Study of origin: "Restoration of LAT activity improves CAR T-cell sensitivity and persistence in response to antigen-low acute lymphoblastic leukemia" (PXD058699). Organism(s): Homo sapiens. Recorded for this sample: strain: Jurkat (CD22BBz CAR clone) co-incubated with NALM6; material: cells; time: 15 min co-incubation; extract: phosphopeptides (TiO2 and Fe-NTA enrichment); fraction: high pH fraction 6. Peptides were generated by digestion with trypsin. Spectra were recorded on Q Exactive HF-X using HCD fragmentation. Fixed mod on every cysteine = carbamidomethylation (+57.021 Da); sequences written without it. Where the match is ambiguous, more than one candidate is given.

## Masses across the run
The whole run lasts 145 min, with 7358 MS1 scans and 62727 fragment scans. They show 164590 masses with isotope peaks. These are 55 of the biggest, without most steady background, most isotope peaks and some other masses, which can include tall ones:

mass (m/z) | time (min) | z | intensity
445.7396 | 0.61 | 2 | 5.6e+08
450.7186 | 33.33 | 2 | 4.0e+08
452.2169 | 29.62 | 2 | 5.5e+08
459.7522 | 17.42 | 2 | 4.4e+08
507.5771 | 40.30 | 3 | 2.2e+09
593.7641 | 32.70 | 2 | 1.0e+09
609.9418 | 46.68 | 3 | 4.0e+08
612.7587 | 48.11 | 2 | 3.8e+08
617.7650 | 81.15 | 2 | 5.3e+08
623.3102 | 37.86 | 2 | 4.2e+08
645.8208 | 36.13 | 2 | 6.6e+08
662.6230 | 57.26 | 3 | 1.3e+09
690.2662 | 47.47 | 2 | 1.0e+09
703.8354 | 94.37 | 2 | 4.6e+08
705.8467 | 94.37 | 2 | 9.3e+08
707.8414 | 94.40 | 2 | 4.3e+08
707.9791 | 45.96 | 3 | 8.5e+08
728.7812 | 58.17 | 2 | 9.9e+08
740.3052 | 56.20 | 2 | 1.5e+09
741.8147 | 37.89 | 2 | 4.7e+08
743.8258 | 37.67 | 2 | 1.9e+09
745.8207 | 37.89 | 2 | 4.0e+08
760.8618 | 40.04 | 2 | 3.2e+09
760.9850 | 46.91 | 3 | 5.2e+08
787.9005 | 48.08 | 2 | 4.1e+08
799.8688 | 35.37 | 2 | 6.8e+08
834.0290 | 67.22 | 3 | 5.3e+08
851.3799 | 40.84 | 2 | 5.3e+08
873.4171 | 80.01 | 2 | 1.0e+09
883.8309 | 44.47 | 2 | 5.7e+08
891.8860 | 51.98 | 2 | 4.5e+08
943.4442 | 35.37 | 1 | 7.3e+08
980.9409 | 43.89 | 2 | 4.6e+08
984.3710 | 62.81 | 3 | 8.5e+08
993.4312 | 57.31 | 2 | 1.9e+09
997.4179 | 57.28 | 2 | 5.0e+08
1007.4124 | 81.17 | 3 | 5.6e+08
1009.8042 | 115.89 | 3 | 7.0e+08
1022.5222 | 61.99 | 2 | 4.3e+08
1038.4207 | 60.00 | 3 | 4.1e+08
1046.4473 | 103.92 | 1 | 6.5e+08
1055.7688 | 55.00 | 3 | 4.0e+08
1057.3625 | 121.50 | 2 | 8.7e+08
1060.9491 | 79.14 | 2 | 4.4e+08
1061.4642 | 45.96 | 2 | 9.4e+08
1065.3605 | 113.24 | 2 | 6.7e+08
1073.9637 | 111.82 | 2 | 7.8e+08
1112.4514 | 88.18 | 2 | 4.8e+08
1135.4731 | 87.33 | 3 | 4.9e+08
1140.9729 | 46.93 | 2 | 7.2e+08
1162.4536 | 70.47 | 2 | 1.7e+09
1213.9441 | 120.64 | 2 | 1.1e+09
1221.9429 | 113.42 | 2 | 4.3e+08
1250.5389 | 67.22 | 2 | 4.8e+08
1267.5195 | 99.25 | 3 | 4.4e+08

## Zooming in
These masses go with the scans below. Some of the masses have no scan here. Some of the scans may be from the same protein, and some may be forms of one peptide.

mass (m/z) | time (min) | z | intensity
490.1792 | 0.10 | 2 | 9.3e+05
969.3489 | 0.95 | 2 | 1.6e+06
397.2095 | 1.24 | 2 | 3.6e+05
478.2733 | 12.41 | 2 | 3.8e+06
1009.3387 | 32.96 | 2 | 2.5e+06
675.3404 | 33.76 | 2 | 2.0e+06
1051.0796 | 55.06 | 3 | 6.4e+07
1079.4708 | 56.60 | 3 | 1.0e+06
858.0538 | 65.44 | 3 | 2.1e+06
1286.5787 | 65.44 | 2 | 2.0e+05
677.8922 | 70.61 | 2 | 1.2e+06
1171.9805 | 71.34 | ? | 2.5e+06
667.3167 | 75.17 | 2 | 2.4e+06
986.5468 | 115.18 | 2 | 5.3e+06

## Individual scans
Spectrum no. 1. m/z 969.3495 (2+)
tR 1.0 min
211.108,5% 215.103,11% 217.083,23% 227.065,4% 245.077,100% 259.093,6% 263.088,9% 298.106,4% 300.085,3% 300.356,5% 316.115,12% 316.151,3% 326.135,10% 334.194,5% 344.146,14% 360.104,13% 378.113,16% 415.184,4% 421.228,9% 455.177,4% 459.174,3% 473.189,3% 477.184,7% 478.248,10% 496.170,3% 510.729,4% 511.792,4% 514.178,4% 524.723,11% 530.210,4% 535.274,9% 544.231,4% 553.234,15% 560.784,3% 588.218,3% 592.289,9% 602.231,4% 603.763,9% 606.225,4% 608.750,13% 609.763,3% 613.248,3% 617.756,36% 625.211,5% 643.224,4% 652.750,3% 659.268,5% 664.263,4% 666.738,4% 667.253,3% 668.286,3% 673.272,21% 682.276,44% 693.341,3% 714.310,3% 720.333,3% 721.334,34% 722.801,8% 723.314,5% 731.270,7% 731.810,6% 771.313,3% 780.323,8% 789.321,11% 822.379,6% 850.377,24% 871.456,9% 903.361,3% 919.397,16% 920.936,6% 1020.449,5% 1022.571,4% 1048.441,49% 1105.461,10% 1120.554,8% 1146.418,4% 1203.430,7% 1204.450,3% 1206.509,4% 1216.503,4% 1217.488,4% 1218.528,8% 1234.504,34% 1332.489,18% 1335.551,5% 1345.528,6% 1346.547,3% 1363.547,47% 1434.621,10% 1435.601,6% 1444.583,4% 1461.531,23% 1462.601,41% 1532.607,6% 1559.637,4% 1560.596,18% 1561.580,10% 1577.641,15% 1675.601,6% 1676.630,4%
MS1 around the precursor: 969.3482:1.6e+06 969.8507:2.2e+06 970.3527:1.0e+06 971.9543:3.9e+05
Call: R[Label:13C(6)]GGGSGGGEES[Phospho]EGEEVDED
Posterior probability: 90%
Peak assignments: 215.103 = int(VD), 245.077 = y2-18, 259.093 = int(EE), 263.088 = y2, 298.106 = int(GEE-18), 316.115 = int(GEE), 326.135 = int(EVD-18), 334.194 = b4, 344.146 = int(EVD), 360.104 = y3-18, 378.113 = y3, 415.184 = int(GEEV), 421.228 = b5, 459.174 = y4-18, 473.189 = int(EEVD), 477.184 = y4, 478.248 = b6, 524.723 = b12-98(2+), 535.274 = b7, 553.234 = b13-98(2+), 588.218 = y5-18, 592.289 = b8, 602.231 = b13(2+), 606.225 = y5, 617.756 = b14-98(2+), 666.738 = b14(2+), 682.276 = b15-98(2+), 693.341 = a9, 721.334 = b9, 731.270 = b15(2+), 731.810 = b16-98(2+), 789.321 = b17-98(2+), 822.379 = a10, 850.377 = b10, 919.397 = b11-98, 1048.441 = b12-98, 1105.461 = b13-98, 1146.418 = b12, 1203.430 = b13, 1234.504 = b14-98, 1332.489 = b14, 1363.547 = b15-98, 1461.531 = b15, 1462.601 = b16-98, 1532.607 = a16, 1560.596 = b16, 1577.641 = b17-98, 1675.601 = b17

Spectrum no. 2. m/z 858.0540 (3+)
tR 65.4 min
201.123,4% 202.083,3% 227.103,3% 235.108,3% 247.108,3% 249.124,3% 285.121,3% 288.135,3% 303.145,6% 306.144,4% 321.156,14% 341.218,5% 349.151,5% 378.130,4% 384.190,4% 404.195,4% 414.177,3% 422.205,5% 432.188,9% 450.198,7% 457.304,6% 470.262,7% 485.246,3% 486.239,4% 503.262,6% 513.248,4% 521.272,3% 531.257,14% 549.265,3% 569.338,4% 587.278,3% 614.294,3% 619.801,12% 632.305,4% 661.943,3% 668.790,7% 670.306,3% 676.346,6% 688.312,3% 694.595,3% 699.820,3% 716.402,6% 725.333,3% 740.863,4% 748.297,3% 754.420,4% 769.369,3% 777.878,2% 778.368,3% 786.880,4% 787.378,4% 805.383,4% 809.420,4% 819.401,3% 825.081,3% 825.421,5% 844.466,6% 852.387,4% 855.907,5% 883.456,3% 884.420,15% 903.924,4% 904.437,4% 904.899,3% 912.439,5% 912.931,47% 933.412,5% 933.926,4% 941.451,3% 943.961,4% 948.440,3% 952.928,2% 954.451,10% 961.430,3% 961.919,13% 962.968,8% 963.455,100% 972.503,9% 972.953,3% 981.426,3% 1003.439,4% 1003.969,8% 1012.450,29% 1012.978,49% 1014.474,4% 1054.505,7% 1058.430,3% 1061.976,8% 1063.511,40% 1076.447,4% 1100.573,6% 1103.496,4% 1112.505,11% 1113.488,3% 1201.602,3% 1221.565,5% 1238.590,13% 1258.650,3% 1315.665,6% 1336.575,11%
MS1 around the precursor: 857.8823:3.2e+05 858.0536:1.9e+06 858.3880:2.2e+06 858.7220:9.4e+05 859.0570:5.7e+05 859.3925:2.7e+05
Call: GSGFTVTGGTEELPEEEGGGGS[Phospho]GGR[Label:13C(6)]R[Label:13C(6)]
Posterior probability: 99%
Peak assignments: 201.123 = int(TV), 202.083 = b3, 227.103 = int(PE), 249.124 = int(FT), 288.135 = int(GFT-18), 306.144 = int(GFT), 321.156 = a4, 349.151 = b4, 422.205 = a5, 432.188 = b5-18, 450.198 = b5, 457.304 = y4, 521.272 = a6, 531.257 = b6-18, 549.265 = b6, 619.801 = y13-98(2+), 632.305 = b7-18, 668.790 = y13(2+), 676.346 = y14-98(2+), 725.333 = y14(2+), 740.863 = y15-98(2+), 754.420 = y9-98, 805.383 = y16-98(2+), 852.387 = y9, 855.907 = y17-98(2+), 883.456 = y10-98, 884.420 = y18-98(2+), 904.899 = y17(2+), 912.931 = y19-98(2+), 933.412 = y18(2+), 952.928 = y19-18(2+), 961.919 = y19(2+), 963.455 = y20-98(2+), 981.426 = y10, 1003.439 = y20-18(2+), 1012.450 = y20(2+), 1012.978 = y21-98(2+), 1061.976 = y21(2+), 1063.511 = y22-98(2+), 1103.496 = y22-18(2+), 1112.505 = y22(2+), 1238.590 = y13-98, 1336.575 = y13

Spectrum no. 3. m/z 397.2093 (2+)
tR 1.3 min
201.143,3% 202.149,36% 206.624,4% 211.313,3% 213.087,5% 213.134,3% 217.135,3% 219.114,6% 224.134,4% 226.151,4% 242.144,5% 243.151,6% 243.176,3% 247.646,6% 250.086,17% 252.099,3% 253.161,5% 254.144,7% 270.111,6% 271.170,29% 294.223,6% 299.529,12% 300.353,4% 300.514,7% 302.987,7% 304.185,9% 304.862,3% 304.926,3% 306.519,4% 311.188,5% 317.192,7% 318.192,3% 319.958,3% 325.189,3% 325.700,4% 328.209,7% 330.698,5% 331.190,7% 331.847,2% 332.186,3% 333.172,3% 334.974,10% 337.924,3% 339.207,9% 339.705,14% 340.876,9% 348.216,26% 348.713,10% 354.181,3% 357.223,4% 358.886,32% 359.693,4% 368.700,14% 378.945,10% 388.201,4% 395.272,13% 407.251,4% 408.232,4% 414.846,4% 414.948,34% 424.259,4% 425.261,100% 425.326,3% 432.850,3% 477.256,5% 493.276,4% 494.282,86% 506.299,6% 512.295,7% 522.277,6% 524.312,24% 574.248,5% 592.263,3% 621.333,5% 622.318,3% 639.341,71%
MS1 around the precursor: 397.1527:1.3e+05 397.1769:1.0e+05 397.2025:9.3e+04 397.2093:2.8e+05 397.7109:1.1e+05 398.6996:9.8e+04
Call: GPDETLR[Label:13C(6)]
Posterior probability: 90%
Peak assignments: 252.099 = b3-18, 254.144 = y4-17(2+), 270.111 = b3, 294.223 = y2, 359.693 = y6-18(2+), 368.700 = y6(2+), 388.201 = parent-18(2+), 395.272 = y3, 506.299 = y4-18, 524.312 = y4, 621.333 = y5-18, 622.318 = y5-17, 639.341 = y5

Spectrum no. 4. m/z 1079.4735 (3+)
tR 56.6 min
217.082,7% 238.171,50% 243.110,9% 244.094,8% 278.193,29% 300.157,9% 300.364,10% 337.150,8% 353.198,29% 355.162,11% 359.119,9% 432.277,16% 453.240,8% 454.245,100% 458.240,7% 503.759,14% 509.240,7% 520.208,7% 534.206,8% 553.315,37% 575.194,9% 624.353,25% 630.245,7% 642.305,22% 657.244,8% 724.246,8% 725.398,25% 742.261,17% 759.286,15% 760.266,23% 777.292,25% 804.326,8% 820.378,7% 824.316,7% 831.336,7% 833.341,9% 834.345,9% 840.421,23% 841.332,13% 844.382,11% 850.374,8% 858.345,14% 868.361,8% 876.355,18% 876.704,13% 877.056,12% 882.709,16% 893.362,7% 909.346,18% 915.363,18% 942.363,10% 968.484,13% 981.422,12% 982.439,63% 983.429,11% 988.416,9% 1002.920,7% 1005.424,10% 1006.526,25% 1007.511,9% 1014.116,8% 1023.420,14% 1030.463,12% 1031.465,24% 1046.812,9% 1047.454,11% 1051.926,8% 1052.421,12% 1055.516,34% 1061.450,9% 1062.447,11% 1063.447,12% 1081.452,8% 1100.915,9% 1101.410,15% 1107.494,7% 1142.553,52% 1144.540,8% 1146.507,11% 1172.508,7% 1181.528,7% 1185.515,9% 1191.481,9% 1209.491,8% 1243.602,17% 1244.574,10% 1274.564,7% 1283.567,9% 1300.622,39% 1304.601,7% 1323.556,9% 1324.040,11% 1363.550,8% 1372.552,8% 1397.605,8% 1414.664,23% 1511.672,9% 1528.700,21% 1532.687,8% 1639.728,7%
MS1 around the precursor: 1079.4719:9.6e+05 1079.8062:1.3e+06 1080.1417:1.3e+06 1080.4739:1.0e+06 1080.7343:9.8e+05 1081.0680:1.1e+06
Call: TTSEDNEVFGEADANQNNGTSSQDTAVTDSK[Label:2H(4)]
Posterior probability: 99%
Peak assignments: 217.082 = int(SE), 238.171 = y2, 243.110 = int(NQ), 244.094 = int(NE), 353.198 = y3, 359.119 = int(EDN), 454.245 = y4, 534.206 = b5, 553.315 = y5, 624.353 = y6, 630.245 = b6-18, 642.305 = y13-17(2+), 725.398 = y7, 759.286 = b7-18, 760.266 = b7-17, 777.292 = b7, 820.378 = y16-17(2+), 840.421 = y8, 858.345 = b8-18, 876.355 = b8, 968.484 = y9, 1005.424 = b9-18, 1023.420 = b9, 1055.516 = y10, 1062.447 = b10-18, 1063.447 = b10-18 isotope, 1107.494 = y22(2+), 1142.553 = y11, 1172.508 = y23-17(2+), 1191.481 = b11-18, 1209.491 = b11, 1243.602 = y12, 1300.622 = y13, 1414.664 = y14, 1511.672 = y15-17, 1528.700 = y15, 1639.728 = y16-17

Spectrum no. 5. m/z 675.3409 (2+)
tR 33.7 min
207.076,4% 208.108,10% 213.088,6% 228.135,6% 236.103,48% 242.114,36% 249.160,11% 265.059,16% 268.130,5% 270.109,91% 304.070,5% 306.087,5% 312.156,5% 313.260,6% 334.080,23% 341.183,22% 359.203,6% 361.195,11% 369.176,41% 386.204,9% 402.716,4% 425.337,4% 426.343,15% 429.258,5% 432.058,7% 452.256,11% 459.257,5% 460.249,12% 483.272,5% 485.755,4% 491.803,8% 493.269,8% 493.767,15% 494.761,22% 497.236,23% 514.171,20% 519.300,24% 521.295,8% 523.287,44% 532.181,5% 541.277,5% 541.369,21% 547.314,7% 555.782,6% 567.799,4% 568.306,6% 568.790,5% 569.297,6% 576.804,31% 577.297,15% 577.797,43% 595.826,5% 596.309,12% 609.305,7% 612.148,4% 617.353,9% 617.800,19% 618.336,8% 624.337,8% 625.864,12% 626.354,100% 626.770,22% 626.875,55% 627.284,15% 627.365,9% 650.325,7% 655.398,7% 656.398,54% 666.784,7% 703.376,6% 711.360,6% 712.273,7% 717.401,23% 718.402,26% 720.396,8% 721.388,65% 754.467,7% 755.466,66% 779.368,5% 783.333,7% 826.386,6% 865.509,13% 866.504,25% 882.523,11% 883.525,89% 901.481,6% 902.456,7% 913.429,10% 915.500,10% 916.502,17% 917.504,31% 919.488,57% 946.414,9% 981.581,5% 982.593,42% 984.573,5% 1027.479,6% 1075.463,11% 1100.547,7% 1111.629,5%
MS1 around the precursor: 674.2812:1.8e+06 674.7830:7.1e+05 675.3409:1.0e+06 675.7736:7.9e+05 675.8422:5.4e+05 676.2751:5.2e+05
Call: GT[Phospho]EVQVDDIK[Label:2H(4)]R[Label:13C(6)]
Posterior probability: 99%
Peak assignments: 270.109 = b3-98, 313.260 = y2, 369.176 = b4-98, 426.343 = y3, 491.803 = y8(2+), 497.236 = b5-98, 541.369 = y4, 547.314 = y9-18(2+), 596.309 = b6-98, 626.354 = parent-98(2+), 656.398 = y5, 755.466 = y6, 865.509 = y7-18, 866.504 = y7-17, 883.525 = y7, 982.593 = y8, 1111.629 = y9

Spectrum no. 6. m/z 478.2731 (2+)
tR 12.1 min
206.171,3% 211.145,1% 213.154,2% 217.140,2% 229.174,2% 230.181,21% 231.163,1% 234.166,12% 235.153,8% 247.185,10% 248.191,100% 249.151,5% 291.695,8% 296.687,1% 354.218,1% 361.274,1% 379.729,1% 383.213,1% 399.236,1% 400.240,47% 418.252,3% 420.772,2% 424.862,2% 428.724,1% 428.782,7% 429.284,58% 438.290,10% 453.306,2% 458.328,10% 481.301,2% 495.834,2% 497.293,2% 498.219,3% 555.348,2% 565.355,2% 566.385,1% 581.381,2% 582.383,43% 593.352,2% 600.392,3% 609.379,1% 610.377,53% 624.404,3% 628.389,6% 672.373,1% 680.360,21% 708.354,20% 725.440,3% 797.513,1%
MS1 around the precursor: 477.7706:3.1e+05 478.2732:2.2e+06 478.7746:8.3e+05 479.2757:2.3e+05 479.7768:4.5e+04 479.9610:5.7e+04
Call: R[Label:13C(6)]APS[Phospho]PLPK[Label:2H(4)]
Posterior probability: 99%
Peak assignments: 206.171 = a2, 211.145 = int(PL), 217.140 = b2-17, 230.181 = y2-18, 231.163 = y2-17, 234.166 = b2, 248.191 = y2, 249.151 = b5-98(2+), 354.218 = b7-98(2+), 361.274 = y3, 400.240 = b4-98, 429.284 = parent-98(2+), 458.328 = y4, 497.293 = b5-98, 498.219 = b4, 610.377 = b6-98, 624.404 = y6-98, 680.360 = a6, 708.354 = b6

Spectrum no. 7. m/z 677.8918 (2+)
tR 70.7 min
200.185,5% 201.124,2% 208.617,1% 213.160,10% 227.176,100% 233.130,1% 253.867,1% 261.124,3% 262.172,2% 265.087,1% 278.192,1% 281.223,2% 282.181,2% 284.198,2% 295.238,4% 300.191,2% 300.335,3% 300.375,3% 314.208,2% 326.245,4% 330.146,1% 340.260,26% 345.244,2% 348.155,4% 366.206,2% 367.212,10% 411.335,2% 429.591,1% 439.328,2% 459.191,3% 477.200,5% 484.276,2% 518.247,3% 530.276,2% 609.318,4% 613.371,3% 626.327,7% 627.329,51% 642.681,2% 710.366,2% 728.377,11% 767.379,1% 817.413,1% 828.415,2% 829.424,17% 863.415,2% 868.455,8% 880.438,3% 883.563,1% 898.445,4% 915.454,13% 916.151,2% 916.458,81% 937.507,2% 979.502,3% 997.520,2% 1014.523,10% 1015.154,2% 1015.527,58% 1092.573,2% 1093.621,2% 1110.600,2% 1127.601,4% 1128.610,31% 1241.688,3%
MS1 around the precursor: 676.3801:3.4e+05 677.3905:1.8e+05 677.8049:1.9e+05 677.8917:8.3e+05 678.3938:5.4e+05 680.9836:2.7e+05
Call: LLIVSTTPYSEK[Label:2H(4)]
Posterior probability: 99%
Peak assignments: 213.160 = int(IV), 227.176 = b2, 233.130 = int(PY-28), 261.124 = int(PY), 262.172 = y2-18, 282.181 = int(IVS-18), 300.191 = int(IVS), 326.245 = int(LIV), 330.146 = int(PYS-18), 340.260 = b3, 348.155 = int(PYS), 367.212 = y3, 411.335 = a4, 439.328 = b4, 477.200 = int(PYSE), 530.276 = y4, 609.318 = y5-18, 627.329 = y5, 710.366 = y6-18, 728.377 = y6, 829.424 = y7, 898.445 = y8-18, 916.458 = y8, 997.520 = y9-18, 1015.527 = y9, 1110.600 = y10-18, 1128.610 = y10, 1241.688 = y11

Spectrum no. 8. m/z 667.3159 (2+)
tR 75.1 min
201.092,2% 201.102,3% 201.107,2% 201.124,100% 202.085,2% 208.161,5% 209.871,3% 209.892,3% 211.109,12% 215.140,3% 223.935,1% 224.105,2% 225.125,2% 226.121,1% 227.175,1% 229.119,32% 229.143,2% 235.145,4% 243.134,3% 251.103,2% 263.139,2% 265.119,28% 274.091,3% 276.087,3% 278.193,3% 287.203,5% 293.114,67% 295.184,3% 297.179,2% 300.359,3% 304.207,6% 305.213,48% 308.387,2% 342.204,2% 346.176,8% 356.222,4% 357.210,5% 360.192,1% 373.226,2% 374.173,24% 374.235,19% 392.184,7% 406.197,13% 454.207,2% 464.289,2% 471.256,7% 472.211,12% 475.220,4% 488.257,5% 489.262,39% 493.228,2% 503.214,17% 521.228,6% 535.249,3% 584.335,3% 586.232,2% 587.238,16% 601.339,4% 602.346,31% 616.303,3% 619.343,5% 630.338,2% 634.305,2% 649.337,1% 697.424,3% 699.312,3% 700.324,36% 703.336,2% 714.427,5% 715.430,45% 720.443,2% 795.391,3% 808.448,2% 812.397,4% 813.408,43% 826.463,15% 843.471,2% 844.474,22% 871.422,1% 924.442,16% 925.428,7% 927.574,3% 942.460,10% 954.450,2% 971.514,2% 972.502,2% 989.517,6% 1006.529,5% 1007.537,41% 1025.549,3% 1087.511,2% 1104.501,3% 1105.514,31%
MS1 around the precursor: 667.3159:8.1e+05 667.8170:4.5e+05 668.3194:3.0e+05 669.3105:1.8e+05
Call: EVYELLDS[Phospho]PGK[Label:2H(4)]
Posterior probability: 99%
Peak assignments: 201.124 = a2, 208.161 = y2, 211.109 = b2-18, 215.140 = int(EL-28), 225.125 = int(EL-18), 227.175 = int(LL), 229.119 = b2, 235.145 = int(VY-28), 243.134 = int(EL), 263.139 = int(VY), 265.119 = int(YE-28), 287.203 = y3-18, 293.114 = int(YE), 305.213 = y3, 342.204 = int(LLD), 356.222 = int(ELL), 374.173 = b3-18, 374.235 = y4-98, 392.184 = b3, 406.197 = int(YEL), 472.211 = y4, 489.262 = y5-98, 493.228 = a4, 503.214 = b4-18, 521.228 = b4, 587.238 = y5, 602.346 = y6-98, 616.303 = b5-18, 634.305 = b5, 700.324 = y6, 715.430 = y7-98, 795.391 = y7-18, 813.408 = y7, 844.474 = y8-98, 924.442 = y8-18, 925.428 = y8-17, 942.460 = y8, 1007.537 = y9-98, 1087.511 = y9-18, 1105.514 = y9

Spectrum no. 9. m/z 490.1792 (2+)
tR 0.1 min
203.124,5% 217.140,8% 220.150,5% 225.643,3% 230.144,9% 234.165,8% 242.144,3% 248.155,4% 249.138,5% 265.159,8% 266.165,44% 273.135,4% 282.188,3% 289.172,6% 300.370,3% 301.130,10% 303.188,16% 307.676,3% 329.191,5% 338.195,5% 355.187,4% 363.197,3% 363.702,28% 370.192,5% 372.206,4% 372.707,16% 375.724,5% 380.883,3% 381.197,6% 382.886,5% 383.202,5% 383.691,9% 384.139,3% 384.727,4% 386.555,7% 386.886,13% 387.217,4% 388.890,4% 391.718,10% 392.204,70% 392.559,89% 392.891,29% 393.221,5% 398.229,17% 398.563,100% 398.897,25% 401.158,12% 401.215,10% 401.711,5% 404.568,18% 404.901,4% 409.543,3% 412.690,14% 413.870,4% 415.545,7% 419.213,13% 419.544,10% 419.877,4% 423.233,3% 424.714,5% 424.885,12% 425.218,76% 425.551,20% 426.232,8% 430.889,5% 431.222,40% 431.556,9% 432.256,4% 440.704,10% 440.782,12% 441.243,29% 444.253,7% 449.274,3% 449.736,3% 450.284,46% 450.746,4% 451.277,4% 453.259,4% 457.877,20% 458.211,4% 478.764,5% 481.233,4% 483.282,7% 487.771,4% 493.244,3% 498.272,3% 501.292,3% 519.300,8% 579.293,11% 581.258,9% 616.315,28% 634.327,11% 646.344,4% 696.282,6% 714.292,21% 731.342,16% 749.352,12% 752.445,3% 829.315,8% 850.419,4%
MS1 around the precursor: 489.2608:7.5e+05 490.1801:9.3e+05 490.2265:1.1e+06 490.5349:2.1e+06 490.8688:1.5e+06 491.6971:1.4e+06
Call: none found

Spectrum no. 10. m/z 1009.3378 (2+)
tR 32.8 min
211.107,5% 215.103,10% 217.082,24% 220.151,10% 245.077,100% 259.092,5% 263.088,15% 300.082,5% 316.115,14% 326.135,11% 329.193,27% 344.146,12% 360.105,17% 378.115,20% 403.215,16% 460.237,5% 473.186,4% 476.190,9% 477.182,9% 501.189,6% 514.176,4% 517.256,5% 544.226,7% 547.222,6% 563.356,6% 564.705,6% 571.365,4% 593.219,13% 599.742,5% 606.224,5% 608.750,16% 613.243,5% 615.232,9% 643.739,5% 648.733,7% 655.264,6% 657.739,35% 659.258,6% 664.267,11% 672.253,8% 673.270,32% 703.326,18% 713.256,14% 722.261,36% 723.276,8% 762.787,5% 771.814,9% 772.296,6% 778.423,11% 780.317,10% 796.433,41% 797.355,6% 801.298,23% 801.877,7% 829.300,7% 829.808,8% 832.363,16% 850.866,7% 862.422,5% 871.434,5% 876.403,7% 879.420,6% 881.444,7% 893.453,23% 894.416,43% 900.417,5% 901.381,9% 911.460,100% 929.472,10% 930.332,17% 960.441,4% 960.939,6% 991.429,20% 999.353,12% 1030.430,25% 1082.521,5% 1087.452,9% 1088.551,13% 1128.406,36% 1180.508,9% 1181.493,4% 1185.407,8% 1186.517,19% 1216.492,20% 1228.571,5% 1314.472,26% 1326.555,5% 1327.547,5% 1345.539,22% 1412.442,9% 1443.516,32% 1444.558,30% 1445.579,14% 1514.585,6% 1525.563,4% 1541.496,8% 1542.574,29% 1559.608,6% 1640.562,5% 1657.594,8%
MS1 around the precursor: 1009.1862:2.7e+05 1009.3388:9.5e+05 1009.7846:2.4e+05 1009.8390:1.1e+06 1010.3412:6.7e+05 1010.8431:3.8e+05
Relative to scan 1, this peptide measures about 79.98 Da heavier. The peaks in common include that scan's y2, y3, y4 and y5. Shifted by that mass: scan 1's b8 to 672.253, b9 to 801.298, b10 to 930.332, b14 to 1412.442, b15 to 1541.496.
Call: R[Label:13C(6)]GGGS[Phospho]GGGEES[Phospho]EGEEVDED
Posterior probability: 99%
Peak assignments: 215.103 = int(VD), 220.151 = b2, 245.077 = y2-18, 259.092 = int(EE), 263.088 = y2, 316.115 = int(GEE), 326.135 = int(EVD-18), 344.146 = int(EVD), 360.105 = y3-18, 378.115 = y3, 403.215 = b5-98, 460.237 = b6-98, 473.186 = int(EEVD), 477.182 = y4, 501.189 = b5, 517.256 = b7-98, 564.705 = b12-98(2+), 593.219 = b13-98(2+), 606.224 = y5, 615.232 = b7, 657.739 = b14-98(2+), 672.253 = b8, 703.326 = b9-98, 722.261 = b15-98(2+), 801.298 = b9, 829.300 = b17-98(2+), 829.808 = b17-98(2+) isotope, 832.363 = b10-98, 930.332 = b10, 999.353 = b11-98, 1128.406 = b12-98, 1314.472 = b14-98, 1412.442 = b14, 1443.516 = b15-98, 1541.496 = b15, 1542.574 = b16-98, 1640.562 = b16, 1657.594 = b17-98

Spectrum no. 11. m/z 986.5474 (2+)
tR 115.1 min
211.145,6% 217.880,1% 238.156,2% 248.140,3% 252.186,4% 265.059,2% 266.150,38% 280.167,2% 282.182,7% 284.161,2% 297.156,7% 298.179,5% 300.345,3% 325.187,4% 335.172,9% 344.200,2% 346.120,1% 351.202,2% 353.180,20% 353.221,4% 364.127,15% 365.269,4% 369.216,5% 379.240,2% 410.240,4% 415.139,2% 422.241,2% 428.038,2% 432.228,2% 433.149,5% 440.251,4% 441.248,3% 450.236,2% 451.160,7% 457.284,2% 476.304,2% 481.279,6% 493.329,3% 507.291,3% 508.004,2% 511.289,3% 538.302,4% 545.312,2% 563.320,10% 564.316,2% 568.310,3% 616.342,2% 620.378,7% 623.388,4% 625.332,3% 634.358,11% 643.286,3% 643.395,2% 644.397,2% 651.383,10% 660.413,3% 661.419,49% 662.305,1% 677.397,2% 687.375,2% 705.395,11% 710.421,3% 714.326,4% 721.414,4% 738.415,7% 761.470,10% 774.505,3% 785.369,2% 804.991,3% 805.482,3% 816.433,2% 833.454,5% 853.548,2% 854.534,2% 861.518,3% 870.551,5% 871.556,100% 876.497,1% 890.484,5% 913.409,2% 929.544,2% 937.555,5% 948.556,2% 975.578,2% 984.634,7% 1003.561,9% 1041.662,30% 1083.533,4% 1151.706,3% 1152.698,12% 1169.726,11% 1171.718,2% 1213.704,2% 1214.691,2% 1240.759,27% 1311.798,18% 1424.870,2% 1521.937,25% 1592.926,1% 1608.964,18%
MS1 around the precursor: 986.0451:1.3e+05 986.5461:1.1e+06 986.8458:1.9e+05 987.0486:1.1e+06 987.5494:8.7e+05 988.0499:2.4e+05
Call: S[Phospho]PVSPLAAQGIPLPAQLTK[Label:2H(4)]
Posterior probability: 99%
Peak assignments: 211.145 = int(PL), 252.186 = y2, 265.059 = b2, 266.150 = b3-98, 280.167 = int(SPL-18), 282.182 = int(PLA), 284.161 = int(PVS), 297.156 = int(PAQ), 298.179 = int(SPL), 346.120 = b3-18, 353.180 = b4-98, 353.221 = int(PLAA), 364.127 = b3, 365.269 = y3, 369.216 = int(SPLA), 410.240 = int(LPAQ), 433.149 = b4-18, 450.236 = b5-98, 451.160 = b4, 476.304 = y4-17, 481.279 = int(PLAAQ), 493.329 = y4, 507.291 = int(PLPAQ), 511.289 = int(PAQLT), 538.302 = int(PLAAQG), 563.320 = b6-98, 620.378 = int(PLPAQL), 634.358 = b7-98, 643.286 = b6-18, 644.397 = y6-17, 661.419 = y6, 705.395 = b8-98, 714.326 = b7-18, 761.470 = y15(2+), 774.505 = y7, 804.991 = y16(2+), 833.454 = b9-98, 853.548 = y8-18, 871.556 = y8, 890.484 = b10-98, 937.555 = parent-98(2+), 984.634 = y9, 1003.561 = b11-98, 1041.662 = y10, 1083.533 = b11-18, 1151.706 = y11-18, 1152.698 = y11-17, 1169.726 = y11, 1213.704 = b13-98, 1240.759 = y12, 1311.798 = y13, 1424.870 = y14, 1521.937 = y15, 1608.964 = y16

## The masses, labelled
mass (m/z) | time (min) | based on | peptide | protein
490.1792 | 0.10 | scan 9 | unlabelled | -
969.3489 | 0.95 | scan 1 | R[Label:13C(6)]GGGSGGGEES[Phospho]EGEEVDED | PURB
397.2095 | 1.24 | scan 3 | GPDETLR[Label:13C(6)] | PAICS
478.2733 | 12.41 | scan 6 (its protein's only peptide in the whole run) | R[Label:13C(6)]APS[Phospho]PLPK[Label:2H(4)] | UBAC1 (rests on one peptide)
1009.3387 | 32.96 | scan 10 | R[Label:13C(6)]GGGS[Phospho]GGGEES[Phospho]EGEEVDED | PURB
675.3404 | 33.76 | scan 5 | GT[Phospho]EVQVDDIK[Label:2H(4)]R[Label:13C(6)] | RUVBL2
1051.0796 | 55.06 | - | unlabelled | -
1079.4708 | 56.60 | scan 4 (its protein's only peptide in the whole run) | TTSEDNEVFGEADANQNNGTSSQDTAVTDSK[Label:2H(4)] | MBP (rests on one peptide)
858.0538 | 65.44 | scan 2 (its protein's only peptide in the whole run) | GSGFTVTGGTEELPEEEGGGGS[Phospho]GGR[Label:13C(6)]R[Label:13C(6)] | MED12 (rests on one peptide)
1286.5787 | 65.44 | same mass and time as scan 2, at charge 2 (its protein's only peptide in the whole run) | GSGFTVTGGTEELPEEEGGGGS[Phospho]GGR[Label:13C(6)]R[Label:13C(6)] | MED12 (rests on one peptide)
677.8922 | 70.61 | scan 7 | LLIVSTTPYSEK[Label:2H(4)] | RUVBL2
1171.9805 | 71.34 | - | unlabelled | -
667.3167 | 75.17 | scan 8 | EVYELLDS[Phospho]PGK[Label:2H(4)] | PAICS
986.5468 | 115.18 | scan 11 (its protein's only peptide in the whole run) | S[Phospho]PVSPLAAQGIPLPAQLTK[Label:2H(4)] | KCTD15 (rests on one peptide)

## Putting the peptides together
- Scans 3 and 8: 2 peptides of Bifunctional phosphoribosylaminoimidazole carboxylase/phosphoribosylaminoimidazole succinocarboxamide synthetase (PAICS, P22234). These scans cover residues 20-30 and 305-311 of its 425 residues.
- Scans 5 and 7: 2 peptides of RuvB-like 2 (RUVBL2, Q9Y230). These scans cover residues 354-365 and 418-428 of its 463 residues.